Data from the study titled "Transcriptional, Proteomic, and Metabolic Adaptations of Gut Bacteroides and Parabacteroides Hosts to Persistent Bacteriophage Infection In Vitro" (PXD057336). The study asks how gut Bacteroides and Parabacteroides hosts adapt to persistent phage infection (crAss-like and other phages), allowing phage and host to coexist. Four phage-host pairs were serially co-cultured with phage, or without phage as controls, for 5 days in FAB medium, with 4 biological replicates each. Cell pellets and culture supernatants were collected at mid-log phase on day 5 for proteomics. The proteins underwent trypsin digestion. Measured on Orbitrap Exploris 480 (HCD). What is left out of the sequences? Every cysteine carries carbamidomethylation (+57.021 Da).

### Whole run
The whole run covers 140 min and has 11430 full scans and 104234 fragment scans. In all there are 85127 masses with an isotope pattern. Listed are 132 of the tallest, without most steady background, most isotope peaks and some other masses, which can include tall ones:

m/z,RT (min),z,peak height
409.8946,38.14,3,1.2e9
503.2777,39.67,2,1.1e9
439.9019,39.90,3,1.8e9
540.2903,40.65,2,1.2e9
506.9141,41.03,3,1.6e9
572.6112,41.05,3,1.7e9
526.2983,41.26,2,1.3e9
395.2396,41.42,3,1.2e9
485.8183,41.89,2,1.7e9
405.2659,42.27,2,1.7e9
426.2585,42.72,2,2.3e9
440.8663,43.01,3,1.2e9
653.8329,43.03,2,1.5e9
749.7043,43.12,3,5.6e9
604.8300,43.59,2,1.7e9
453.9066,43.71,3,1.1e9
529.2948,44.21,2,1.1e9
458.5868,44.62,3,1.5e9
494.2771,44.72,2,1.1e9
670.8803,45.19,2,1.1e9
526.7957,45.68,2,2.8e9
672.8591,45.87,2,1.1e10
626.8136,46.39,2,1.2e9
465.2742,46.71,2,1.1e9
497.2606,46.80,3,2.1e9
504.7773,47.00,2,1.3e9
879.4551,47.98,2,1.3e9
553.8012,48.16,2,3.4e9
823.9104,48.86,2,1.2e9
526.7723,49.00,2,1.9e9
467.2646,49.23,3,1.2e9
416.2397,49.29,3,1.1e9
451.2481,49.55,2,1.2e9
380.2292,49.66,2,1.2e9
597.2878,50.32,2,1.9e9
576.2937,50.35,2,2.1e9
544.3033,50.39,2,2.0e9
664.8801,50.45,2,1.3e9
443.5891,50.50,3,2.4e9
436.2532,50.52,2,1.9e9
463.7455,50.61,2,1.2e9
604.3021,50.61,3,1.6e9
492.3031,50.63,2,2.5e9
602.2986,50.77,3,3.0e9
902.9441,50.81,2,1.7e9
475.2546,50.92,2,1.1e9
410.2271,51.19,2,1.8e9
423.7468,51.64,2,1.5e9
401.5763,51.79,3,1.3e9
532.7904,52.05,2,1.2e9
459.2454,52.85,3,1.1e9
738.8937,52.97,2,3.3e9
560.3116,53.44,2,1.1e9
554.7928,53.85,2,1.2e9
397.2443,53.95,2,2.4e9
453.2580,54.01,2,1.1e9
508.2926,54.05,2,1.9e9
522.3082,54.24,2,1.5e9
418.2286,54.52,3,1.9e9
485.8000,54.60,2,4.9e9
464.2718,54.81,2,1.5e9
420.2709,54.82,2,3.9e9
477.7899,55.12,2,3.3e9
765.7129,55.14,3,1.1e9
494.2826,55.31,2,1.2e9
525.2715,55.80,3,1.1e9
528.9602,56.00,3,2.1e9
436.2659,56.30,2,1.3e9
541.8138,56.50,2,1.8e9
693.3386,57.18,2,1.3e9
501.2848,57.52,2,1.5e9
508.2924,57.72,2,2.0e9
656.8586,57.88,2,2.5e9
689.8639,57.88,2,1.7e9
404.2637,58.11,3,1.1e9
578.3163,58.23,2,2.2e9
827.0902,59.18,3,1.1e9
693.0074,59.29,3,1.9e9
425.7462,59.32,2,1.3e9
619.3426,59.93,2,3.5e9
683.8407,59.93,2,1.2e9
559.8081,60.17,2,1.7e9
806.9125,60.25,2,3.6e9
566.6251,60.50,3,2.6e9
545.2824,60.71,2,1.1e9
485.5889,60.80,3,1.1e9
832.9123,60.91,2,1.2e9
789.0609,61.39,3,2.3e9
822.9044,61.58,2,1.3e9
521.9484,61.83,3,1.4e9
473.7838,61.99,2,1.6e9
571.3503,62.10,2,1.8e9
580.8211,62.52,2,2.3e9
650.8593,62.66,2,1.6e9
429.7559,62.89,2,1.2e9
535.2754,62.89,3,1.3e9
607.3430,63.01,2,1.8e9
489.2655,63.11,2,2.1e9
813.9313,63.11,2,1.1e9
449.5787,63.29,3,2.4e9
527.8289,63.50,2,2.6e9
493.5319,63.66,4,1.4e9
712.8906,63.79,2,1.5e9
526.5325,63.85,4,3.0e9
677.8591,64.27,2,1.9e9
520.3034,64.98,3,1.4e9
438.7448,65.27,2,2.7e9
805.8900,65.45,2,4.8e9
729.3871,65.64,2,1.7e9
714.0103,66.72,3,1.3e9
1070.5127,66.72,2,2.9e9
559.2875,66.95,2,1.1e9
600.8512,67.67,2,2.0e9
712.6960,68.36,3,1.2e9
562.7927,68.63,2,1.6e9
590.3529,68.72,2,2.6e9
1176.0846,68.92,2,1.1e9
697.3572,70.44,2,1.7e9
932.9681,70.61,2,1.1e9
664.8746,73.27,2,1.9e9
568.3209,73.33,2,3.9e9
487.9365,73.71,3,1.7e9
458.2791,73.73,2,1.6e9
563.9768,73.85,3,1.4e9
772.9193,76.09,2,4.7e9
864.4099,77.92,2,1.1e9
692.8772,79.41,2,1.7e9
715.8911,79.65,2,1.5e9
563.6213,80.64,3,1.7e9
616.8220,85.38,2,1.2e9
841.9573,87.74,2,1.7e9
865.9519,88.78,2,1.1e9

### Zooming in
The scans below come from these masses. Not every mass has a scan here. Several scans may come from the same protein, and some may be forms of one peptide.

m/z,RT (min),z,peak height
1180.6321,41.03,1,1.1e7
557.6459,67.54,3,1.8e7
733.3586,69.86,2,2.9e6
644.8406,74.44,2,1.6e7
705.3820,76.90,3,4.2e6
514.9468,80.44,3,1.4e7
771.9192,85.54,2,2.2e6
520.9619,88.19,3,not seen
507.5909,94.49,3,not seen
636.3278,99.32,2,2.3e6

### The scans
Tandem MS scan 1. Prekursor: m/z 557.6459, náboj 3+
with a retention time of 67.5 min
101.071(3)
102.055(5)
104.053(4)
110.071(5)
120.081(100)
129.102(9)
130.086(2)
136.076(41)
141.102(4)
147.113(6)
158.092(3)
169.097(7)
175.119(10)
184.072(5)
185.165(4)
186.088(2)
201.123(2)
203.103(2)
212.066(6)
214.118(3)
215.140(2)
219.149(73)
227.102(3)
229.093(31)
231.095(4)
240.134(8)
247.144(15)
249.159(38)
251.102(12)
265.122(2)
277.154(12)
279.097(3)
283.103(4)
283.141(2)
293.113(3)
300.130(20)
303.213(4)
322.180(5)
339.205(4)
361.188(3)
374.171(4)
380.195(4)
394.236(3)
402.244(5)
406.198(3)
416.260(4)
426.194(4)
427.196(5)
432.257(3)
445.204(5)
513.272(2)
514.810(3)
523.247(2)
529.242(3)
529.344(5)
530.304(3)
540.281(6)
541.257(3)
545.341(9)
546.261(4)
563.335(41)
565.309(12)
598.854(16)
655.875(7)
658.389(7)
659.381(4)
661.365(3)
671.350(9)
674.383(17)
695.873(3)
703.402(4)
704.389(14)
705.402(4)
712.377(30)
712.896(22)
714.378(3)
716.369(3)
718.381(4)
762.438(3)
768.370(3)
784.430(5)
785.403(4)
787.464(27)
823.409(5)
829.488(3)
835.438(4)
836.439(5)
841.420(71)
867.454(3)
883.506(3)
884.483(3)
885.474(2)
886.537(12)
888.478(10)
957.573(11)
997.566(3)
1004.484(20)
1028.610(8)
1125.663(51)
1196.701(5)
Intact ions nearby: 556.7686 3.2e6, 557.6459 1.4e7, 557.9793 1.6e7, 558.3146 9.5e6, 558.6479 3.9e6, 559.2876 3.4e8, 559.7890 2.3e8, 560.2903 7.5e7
Possible identities:
  FVNNAPAAVLELERK 50%
  FVNNAPAAVIELERK 50%
Leucine and isoleucine cannot be told apart here.
From: Valine--tRNA ligase (valS, A0A415MYS1, Bacteroides intestinalis)
Fragment matches (top candidate): 102.055 imm(E); 120.081 imm(F); 129.102 y1-H2O; 130.086 y1-NH3; 141.102 internal AP-CO; 147.113 y1; 158.092 internal NA-CO; 169.097 internal AP; 186.088 internal NA; 214.118 internal VN; 219.149 a2; 229.093 internal NN; 240.134 internal APA; 247.144 b2; 283.141 internal NAP; 300.130 internal NNA; 303.213 y2; 339.205 internal PAAV; 361.188 b3; 394.236 y6++; 432.257 y3; 514.810 y9++; 529.242 b5-NH3; 545.341 y4; 563.335 y10++; 598.854 y11++; 655.875 y12++; 674.383 y5; 704.389 y13-NH3++; 712.896 y13++; 762.438 y14++; 768.370 b8-NH3; 787.464 y6; 886.537 y7; 957.573 y8; 1028.610 y9; 1125.663 y10; 1196.701 y11

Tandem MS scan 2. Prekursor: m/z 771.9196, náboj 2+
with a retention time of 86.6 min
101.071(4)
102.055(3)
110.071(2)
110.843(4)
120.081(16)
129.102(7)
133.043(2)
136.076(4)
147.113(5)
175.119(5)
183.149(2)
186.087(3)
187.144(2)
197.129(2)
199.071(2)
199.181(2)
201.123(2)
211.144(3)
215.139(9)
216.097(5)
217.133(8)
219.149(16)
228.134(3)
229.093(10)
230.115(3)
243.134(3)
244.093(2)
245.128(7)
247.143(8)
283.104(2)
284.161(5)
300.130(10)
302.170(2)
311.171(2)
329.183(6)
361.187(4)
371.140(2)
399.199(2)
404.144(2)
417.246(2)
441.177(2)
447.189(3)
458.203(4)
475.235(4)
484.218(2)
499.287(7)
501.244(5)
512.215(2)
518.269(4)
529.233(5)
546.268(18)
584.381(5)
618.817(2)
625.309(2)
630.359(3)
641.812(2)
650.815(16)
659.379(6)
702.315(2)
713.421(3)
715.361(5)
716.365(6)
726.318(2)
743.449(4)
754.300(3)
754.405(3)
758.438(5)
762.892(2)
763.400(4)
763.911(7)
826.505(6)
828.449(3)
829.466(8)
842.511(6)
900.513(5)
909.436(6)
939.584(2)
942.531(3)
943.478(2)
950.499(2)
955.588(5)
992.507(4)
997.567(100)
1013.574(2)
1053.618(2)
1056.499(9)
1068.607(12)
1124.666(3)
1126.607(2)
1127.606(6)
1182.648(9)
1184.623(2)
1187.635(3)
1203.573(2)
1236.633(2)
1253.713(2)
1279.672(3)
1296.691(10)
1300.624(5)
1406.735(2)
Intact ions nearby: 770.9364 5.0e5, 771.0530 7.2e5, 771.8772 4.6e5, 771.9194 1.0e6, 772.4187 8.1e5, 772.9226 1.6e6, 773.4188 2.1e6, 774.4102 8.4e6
Possible identities:
  FVNNAPAAVLELER 50%
  FVNNAPAAVIELER 50%
Leucine and isoleucine cannot be told apart here.
From: Valine--tRNA ligase (valS, A0A415MYS1, Bacteroides intestinalis)
Fragment matches (top candidate): 102.055 imm(E); 120.081 imm(F); 175.119 y1; 186.087 internal NA; 215.139 internal LE-CO; 219.149 a2; 229.093 internal NN; 243.134 internal LE; 247.143 b2; 300.130 internal NNA; 311.171 internal APAA; 361.187 b3; 399.199 internal VNNA; 417.246 y3; 458.203 b4-NH3; 475.235 b4; 499.287 y9++; 518.269 a5; 529.233 b5-NH3; 546.268 b5; 625.309 b6-H2O; 659.379 y5; 758.438 y6; 763.400 precursor-NH3++; 829.466 y7; 900.513 y8; 997.567 y9; 1068.607 y10; 1182.648 y11; 1279.672 y12-NH3; 1296.691 y12
Likely interfering peptide: QYEANIIEPLQVK/2 at m/z 772.92, with 147.113 y1; 584.381 y5; 713.421 y6; 826.505 y7; 939.584 y8; 1124.666 y10; 1253.713 y11

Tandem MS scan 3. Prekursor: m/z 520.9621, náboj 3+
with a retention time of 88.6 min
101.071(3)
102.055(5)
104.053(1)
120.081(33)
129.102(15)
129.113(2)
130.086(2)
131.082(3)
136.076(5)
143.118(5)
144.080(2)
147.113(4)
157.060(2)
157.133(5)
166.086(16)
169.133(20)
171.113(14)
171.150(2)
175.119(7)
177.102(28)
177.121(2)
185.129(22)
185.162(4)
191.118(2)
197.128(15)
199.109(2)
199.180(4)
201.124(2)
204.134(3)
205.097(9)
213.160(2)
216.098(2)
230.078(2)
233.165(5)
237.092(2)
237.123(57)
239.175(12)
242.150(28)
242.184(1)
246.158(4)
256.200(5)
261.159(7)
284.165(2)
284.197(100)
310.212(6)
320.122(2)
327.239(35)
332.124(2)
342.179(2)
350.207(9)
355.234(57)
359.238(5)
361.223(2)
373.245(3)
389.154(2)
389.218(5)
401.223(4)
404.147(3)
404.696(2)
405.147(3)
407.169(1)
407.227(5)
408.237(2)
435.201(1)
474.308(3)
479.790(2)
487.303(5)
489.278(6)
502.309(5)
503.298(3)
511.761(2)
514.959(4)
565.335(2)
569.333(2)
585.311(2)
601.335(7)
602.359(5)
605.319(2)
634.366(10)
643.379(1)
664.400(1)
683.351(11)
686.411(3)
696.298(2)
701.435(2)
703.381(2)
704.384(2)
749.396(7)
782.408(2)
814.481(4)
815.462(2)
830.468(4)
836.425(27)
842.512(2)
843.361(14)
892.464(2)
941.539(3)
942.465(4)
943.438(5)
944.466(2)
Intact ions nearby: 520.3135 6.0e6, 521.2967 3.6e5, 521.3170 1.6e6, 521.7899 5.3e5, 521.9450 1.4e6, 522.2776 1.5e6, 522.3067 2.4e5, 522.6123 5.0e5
Possible identities:
  QFEVVKEVISNIR 90%
From: Valine--tRNA ligase (valS, A0A415MYS1, Bacteroides intestinalis)
Fragment matches: 101.071 a1; 102.055 imm(E); 120.081 imm(F); 129.113 imm(R); 175.119 y1; 407.227 y7-NH3++; 479.790 y8++; 489.278 y4; 514.959 precursor-H2O+++; 585.311 b5-H2O; 602.359 y5; 634.366 y11-H2O++; 643.379 y11++; 701.435 y6; 830.468 y7; 941.539 y8-NH3

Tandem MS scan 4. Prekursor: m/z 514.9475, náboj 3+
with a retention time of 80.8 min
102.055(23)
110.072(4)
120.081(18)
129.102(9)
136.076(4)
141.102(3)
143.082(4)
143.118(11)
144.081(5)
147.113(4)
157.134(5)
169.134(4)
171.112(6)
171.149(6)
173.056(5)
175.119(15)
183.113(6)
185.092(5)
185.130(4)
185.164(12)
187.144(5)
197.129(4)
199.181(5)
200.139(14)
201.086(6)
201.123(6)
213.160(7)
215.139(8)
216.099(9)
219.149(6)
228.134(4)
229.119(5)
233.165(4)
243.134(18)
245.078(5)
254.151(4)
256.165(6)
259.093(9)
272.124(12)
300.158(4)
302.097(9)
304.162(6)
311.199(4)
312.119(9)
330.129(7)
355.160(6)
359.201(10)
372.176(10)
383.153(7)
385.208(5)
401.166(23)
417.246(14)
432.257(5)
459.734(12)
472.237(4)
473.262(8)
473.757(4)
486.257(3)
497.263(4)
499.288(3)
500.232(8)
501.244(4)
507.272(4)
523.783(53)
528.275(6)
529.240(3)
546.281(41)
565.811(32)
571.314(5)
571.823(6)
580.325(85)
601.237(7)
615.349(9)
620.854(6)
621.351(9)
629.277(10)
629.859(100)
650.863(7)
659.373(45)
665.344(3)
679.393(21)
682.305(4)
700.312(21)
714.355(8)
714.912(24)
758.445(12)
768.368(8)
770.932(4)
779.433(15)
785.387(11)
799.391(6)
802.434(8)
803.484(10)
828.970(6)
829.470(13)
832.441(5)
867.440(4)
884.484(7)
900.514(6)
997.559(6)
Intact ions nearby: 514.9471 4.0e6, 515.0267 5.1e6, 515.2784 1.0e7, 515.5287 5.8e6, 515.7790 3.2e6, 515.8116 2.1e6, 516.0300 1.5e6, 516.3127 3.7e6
Possible identities:
  FVNNAPAAVLELER 50%
  FVNNAPAAVIELER 50%
Leucine and isoleucine cannot be told apart here.
From: Valine--tRNA ligase (valS, A0A415MYS1, Bacteroides intestinalis)
Fragment matches (top candidate): 102.055 imm(E); 120.081 imm(F); 175.119 y1; 219.149 a2; 304.162 y2; 372.176 internal ELE; 417.246 y3; 499.288 y9++; 528.275 y4-H2O; 529.240 b5-NH3; 659.373 y5; 714.355 b7; 758.445 y6; 768.368 b8-NH3; 785.387 b8; 829.470 y7; 867.440 b9-NH3; 900.514 y8

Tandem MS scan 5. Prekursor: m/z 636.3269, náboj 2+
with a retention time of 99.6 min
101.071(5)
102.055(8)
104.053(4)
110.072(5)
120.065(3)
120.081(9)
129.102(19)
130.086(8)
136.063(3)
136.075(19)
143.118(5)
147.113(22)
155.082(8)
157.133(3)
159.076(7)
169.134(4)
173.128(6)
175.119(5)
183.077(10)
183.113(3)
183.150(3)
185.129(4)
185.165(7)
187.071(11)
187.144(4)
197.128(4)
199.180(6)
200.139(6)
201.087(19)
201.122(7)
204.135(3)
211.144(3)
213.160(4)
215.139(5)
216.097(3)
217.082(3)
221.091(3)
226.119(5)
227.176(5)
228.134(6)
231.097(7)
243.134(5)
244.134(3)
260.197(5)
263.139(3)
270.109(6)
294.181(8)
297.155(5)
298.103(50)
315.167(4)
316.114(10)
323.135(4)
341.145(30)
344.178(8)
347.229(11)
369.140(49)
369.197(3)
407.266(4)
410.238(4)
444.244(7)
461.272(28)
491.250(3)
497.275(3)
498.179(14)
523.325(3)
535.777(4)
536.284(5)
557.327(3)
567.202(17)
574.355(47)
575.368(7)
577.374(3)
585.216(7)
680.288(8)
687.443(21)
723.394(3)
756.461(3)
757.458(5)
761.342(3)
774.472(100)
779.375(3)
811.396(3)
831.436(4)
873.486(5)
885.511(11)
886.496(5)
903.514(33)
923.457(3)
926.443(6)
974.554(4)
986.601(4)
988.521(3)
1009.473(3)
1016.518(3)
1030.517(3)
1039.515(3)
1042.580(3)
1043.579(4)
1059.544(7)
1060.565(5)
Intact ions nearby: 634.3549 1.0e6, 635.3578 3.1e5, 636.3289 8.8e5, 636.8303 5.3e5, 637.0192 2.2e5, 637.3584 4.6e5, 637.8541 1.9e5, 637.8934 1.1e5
Possible identities:
  [-17.0265]-QADAESIINSLK 99%
From: Valine--tRNA ligase (valS, A0A415MYS1, Bacteroides intestinalis)
Fragment matches: 101.071 imm(Q); 102.055 imm(E); 129.102 y1-H2O; 130.086 y1-NH3; 147.113 y1; 155.082 a2; 159.076 internal AD-CO; 173.128 internal SI-CO; 183.077 b2; 183.113 internal SI-H2O; 187.071 internal AD; 199.180 internal II-CO; 200.139 internal IN-CO; 201.087 internal AE; 201.122 internal SI; 217.082 internal ES; 227.176 internal II; 228.134 internal IN; 260.197 y2; 270.109 a3; 297.155 internal INS-H2O; 298.103 b3; 315.167 internal INS; 316.114 internal DAE; 341.145 a4; 347.229 y3; 369.140 b4; 444.244 y4-NH3; 461.272 y4; 498.179 b5; 536.284 y10-H2O++; 557.327 y5-NH3; 567.202 b6-H2O; 574.355 y5; 585.216 b6; 680.288 b7-H2O; 687.443 y6; 756.461 y7-H2O; 774.472 y7; 885.511 y8-H2O; 886.496 y8-NH3; 903.514 y8; 974.554 y9

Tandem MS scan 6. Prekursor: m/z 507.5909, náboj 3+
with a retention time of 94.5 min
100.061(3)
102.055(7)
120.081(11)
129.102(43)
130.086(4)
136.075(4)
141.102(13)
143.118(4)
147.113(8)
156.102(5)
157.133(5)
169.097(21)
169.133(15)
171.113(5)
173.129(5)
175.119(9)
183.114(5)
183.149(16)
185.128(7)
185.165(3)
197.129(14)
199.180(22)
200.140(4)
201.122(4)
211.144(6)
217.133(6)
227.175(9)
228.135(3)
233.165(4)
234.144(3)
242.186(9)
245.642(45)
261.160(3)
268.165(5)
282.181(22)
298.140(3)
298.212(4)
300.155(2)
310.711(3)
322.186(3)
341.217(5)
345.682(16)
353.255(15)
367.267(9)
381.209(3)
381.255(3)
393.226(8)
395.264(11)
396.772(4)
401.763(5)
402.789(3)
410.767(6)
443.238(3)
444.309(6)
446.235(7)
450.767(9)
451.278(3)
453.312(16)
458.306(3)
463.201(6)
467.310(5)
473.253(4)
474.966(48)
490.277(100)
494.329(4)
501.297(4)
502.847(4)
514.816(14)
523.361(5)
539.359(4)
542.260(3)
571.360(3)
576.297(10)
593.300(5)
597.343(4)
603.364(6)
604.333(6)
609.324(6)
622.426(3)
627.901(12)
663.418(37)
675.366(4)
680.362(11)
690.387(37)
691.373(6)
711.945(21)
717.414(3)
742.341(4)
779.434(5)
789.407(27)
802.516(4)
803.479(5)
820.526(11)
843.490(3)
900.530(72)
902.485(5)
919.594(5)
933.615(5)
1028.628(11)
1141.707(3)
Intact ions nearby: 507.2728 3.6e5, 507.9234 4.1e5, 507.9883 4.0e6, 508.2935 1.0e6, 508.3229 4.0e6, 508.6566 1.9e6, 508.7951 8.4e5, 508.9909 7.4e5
Possible identities:
  QNEVAAEVADLFSK 90%
From: Valine--tRNA ligase (valS, A0A415MYS1, Bacteroides intestinalis)
Fragment matches: 102.055 imm(E); 120.081 imm(F); 129.102 y1-H2O; 130.086 y1-NH3; 147.113 y1; 234.144 y2; 381.209 y3; 446.235 y8-NH3++; 542.260 b5; 609.324 y5; 680.362 y6; 742.341 b7; 779.434 y7
Likely interfering peptide: VPALIKPISIPAFR/3 at m/z 507.99, with 175.119 y1; 197.129 b2; 268.165 b3; 322.186 y2; 393.226 y3; 490.277 y4; 603.364 y5; 622.426 b6; 803.479 y7; 900.530 y8; 919.594 b9; 1028.628 y9; 1141.707 y10

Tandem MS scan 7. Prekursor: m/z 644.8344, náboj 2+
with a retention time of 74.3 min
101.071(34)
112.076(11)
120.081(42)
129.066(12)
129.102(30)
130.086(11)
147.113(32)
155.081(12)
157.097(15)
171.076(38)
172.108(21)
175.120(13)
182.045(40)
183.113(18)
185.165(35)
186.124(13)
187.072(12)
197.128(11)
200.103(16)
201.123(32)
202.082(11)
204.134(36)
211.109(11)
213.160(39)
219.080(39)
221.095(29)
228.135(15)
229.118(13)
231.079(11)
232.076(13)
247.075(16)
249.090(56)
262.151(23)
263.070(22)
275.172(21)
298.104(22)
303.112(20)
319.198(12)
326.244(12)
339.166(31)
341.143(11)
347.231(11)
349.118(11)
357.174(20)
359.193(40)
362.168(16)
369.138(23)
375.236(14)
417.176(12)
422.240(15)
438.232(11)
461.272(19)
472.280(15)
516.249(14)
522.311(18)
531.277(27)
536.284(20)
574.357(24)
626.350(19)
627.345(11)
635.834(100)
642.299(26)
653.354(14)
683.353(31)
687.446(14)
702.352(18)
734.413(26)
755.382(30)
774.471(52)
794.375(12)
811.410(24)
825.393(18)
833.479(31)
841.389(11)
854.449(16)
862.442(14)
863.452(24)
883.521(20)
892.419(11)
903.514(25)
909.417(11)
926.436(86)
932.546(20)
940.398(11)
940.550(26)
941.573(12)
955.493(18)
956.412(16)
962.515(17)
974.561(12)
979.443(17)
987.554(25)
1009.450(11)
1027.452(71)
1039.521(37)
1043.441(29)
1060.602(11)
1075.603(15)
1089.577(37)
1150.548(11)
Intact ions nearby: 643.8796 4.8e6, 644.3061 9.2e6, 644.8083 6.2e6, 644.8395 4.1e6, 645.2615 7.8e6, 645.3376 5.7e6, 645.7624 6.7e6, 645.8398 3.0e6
Compared with scan 5, this peptide measures about 17.01 Da heavier. Recurring here: scan 5's y1, y3, y4, y5, y6, y7, y8 and y9.
Possible identities:
  QADAESIINSLK 90%
From: Valine--tRNA ligase (valS, A0A415MYS1, Bacteroides intestinalis)
Fragment matches: 101.071 a1; 129.102 y1-H2O; 130.086 y1-NH3; 147.113 y1; 172.108 a2; 200.103 b2; 298.104 b3-NH3; 347.231 y3; 369.138 b4-NH3; 461.272 y4; 536.284 y10-H2O++; 574.357 y5; 635.834 precursor-H2O++; 687.446 y6; 774.471 y7; 903.514 y8; 974.561 y9; 1089.577 y10

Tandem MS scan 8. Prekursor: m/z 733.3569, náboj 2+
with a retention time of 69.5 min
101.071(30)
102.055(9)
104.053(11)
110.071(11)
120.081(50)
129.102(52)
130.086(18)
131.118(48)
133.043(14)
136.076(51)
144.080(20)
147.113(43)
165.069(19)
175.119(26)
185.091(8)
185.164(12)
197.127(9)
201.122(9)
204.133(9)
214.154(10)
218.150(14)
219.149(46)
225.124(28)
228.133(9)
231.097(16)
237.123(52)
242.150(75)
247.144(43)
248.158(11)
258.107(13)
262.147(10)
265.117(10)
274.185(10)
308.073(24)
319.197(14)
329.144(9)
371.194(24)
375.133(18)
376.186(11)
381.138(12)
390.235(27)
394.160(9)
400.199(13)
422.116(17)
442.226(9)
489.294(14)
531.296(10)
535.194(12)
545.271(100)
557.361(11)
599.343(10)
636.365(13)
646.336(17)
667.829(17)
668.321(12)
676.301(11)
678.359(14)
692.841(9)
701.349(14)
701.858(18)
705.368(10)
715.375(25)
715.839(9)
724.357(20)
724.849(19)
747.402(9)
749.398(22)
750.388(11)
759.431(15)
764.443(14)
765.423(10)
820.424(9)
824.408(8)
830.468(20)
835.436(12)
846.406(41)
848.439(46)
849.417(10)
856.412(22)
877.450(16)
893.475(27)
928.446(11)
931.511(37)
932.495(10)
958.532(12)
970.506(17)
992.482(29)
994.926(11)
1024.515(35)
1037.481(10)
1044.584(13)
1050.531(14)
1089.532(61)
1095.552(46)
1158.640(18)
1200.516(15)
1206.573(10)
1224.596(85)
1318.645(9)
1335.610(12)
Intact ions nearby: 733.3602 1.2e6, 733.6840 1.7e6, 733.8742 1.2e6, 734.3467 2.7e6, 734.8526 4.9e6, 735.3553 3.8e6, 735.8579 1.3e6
Possible identities:
  M[+15.9949]CNLTAIDVVDAK 99%
From: Valine--tRNA ligase (valS, A0A415MYS1, Bacteroides intestinalis)
Fragment matches: 104.053 imm(M); 129.102 y1-H2O; 130.086 y1-NH3; 133.043 imm(C(cam)); 147.113 y1; 201.122 y2-NH3; 218.150 y2; 308.073 b2; 422.116 b3; 535.194 b4; 646.336 y6; 724.357 precursor-H2O++; 724.849 precursor-NH3++; 759.431 y7; 830.468 y8; 931.511 y9; 1044.584 y10; 1158.640 y11; 1318.645 y12
Likely interfering peptide: LQEAMEQFVAATK/2 at m/z 733.36, with 242.150 b2; 248.158 y2; 319.197 y3; 371.194 b3; 390.235 y4; 442.226 b4; 893.475 y8; 1024.515 y9; 1095.552 y10; 1224.596 y11

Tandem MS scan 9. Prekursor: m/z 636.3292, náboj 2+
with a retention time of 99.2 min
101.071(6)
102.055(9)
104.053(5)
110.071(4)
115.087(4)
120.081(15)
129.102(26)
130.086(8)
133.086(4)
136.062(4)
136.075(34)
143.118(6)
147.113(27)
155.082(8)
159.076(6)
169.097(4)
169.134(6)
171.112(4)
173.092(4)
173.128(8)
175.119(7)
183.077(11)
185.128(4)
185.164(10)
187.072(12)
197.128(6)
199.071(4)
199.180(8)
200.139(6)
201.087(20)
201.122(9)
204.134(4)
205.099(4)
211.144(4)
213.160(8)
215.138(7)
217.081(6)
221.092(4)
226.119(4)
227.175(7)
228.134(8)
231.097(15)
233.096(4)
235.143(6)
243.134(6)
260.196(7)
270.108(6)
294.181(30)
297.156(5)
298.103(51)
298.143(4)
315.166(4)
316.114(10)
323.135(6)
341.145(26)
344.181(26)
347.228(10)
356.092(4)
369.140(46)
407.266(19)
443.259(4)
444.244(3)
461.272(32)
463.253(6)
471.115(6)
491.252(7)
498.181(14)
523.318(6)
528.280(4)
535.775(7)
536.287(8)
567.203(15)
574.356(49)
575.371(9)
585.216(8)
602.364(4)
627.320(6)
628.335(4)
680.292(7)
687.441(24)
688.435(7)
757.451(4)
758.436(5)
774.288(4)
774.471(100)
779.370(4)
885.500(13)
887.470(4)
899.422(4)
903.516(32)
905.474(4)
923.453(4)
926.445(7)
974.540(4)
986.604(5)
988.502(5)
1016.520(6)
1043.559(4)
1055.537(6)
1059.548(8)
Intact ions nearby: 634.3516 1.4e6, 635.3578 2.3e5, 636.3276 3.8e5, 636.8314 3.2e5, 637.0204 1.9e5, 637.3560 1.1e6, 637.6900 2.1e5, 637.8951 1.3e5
The same precursor as scan 5 and at about the same time. Shared peaks include that scan's y2, y3, y4, y5, y6, y7, y8 and y9.
Possible identities:
  [-17.0265]-QADAESIINSLK 99%
From: Valine--tRNA ligase (valS, A0A415MYS1, Bacteroides intestinalis)
Fragment matches: 101.071 imm(Q); 102.055 imm(E); 129.102 y1-H2O; 130.086 y1-NH3; 147.113 y1; 155.082 a2; 159.076 internal AD-CO; 173.092 internal AE-CO; 173.128 internal SI-CO; 183.077 b2; 187.072 internal AD; 199.071 internal ES-H2O; 199.180 internal II-CO; 200.139 internal IN-CO; 201.087 internal AE; 201.122 internal SI; 217.081 internal ES; 227.175 internal II; 228.134 internal IN; 260.196 y2; 270.108 a3; 297.156 internal INS-H2O; 298.103 b3; 315.166 internal INS; 316.114 internal DAE; 341.145 a4; 347.228 y3; 369.140 b4; 443.259 y4-H2O; 444.244 y4-NH3; 461.272 y4; 498.181 b5; 536.287 y10-H2O++; 567.203 b6-H2O; 574.356 y5; 585.216 b6; 627.320 precursor-H2O++; 680.292 b7-H2O; 687.441 y6; 757.451 y7-NH3; 774.471 y7; 885.500 y8-H2O; 903.516 y8; 974.540 y9

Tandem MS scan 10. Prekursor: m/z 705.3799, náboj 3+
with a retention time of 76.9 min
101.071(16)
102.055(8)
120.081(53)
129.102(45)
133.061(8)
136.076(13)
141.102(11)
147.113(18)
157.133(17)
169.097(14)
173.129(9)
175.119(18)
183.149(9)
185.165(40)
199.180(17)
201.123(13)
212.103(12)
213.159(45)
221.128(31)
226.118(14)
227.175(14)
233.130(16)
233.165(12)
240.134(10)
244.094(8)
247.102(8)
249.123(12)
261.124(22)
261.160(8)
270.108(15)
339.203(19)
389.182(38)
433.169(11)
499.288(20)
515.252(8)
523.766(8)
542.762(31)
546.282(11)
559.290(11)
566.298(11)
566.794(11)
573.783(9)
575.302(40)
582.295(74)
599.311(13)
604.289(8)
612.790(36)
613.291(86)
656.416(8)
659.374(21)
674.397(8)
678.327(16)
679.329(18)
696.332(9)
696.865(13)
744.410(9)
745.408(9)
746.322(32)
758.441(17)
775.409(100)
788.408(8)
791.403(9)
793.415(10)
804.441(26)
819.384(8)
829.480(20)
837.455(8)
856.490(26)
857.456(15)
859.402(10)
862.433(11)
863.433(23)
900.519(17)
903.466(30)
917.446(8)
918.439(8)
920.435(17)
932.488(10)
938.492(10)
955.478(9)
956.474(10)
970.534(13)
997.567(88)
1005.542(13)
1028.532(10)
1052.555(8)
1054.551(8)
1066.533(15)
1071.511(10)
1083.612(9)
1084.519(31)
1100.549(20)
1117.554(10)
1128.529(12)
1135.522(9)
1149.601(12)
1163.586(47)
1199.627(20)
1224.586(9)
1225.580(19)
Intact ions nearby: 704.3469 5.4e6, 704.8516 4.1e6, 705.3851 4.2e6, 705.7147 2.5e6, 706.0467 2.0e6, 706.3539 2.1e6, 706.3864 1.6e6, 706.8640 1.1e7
Possible identities:
  LSNEKFVNNAPAAVLELER 50%
  LSNEKFVNNAPAAVIELER 50%
Leucine and isoleucine cannot be told apart here.
From: Valine--tRNA ligase (valS, A0A415MYS1, Bacteroides intestinalis)
Fragment matches (top candidate): 102.055 imm(E); 120.081 imm(F); 173.129 a2; 175.119 y1; 201.123 b2; 499.288 y9++; 515.252 b9-NH3++; 523.766 b9++; 546.282 y4; 559.290 b10++; 659.374 y5; 758.441 y6; 829.480 y7; 900.519 y8; 932.488 b8; 997.567 y9; 1028.532 b9-H2O; 1100.549 b10-NH3; 1117.554 b10
Likely interfering peptide: TFPYQPEVQFR/2 at m/z 706.35, with 249.123 b2; 775.409 y6; 903.466 y7; 1066.533 y8; 1163.586 y9

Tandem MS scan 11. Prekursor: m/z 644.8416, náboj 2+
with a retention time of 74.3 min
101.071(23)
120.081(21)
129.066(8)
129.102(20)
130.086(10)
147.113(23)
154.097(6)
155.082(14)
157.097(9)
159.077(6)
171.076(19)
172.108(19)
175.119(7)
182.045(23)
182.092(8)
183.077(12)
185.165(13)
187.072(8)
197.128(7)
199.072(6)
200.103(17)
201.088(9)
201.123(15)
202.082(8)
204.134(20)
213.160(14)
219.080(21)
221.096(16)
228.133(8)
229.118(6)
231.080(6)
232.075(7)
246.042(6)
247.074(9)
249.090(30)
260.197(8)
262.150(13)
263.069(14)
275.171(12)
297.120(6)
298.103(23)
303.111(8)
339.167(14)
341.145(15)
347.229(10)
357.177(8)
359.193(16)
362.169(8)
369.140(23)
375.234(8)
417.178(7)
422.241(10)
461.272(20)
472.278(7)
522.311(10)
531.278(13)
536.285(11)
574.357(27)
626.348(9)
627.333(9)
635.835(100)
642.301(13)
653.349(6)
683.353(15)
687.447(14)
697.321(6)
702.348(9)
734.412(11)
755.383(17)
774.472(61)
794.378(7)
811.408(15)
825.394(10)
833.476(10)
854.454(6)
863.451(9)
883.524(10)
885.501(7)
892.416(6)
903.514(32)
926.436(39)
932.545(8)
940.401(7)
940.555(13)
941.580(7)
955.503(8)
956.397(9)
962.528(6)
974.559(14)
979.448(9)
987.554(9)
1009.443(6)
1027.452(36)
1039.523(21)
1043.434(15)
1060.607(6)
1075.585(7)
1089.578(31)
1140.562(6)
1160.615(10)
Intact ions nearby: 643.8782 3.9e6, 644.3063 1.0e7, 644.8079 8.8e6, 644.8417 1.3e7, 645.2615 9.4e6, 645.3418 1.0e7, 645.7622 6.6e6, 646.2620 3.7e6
Same precursor as scan 7 and at about the same time. Shared peaks include that scan's y3, y4, y5, y6, y7, y8, y9 and y10.
Possible identities:
  QADAESIINSLK 99%
From: Valine--tRNA ligase (valS, A0A415MYS1, Bacteroides intestinalis)
Fragment matches: 101.071 a1; 129.102 y1-H2O; 130.086 y1-NH3; 147.113 y1; 172.108 a2; 182.092 b2-H2O; 183.077 b2-NH3; 200.103 b2; 260.197 y2; 297.120 b3-H2O; 298.103 b3-NH3; 347.229 y3; 369.140 b4-NH3; 461.272 y4; 536.285 y10-H2O++; 574.357 y5; 635.835 precursor-H2O++; 687.447 y6; 697.321 b7-H2O; 774.472 y7; 885.501 y8-H2O; 903.514 y8; 974.559 y9; 1089.578 y10; 1160.615 y11
Likely interfering peptide: M[+15.9949]TIDQFNFAGK/2 at m/z 644.30, with 204.134 y2; 249.090 b2; 275.171 y3; 422.241 y4; 683.353 y6; 811.408 y7; 926.436 y8; 1039.523 y9; 1140.562 y10

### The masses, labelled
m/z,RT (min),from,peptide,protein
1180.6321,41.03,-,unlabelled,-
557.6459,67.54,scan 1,FVNNAPAAVLELERK (I or L uncertain),valS
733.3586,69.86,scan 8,M[+15.9949]CNLTAIDVVDAK,valS
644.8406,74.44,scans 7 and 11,QADAESIINSLK,valS
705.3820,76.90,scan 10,LSNEKFVNNAPAAVLELER (I or L uncertain),valS
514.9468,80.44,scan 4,FVNNAPAAVLELER (I or L uncertain),valS
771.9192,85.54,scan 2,FVNNAPAAVLELER (I or L uncertain),valS
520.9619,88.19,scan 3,QFEVVKEVISNIR,valS
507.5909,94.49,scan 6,QNEVAAEVADLFSK,valS
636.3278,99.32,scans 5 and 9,[-17.0265]-QADAESIINSLK,valS

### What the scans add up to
- Scans 1, 2, 3, 4, 5, 6, 7, 8, 9, 10 and 11: 7 peptides of Valine--tRNA ligase (valS, A0A415MYS1, Bacteroides intestinalis). These scans cover residues 621-634, 729-741, 775-787, 836-855 and 857-868 of its 876 residues.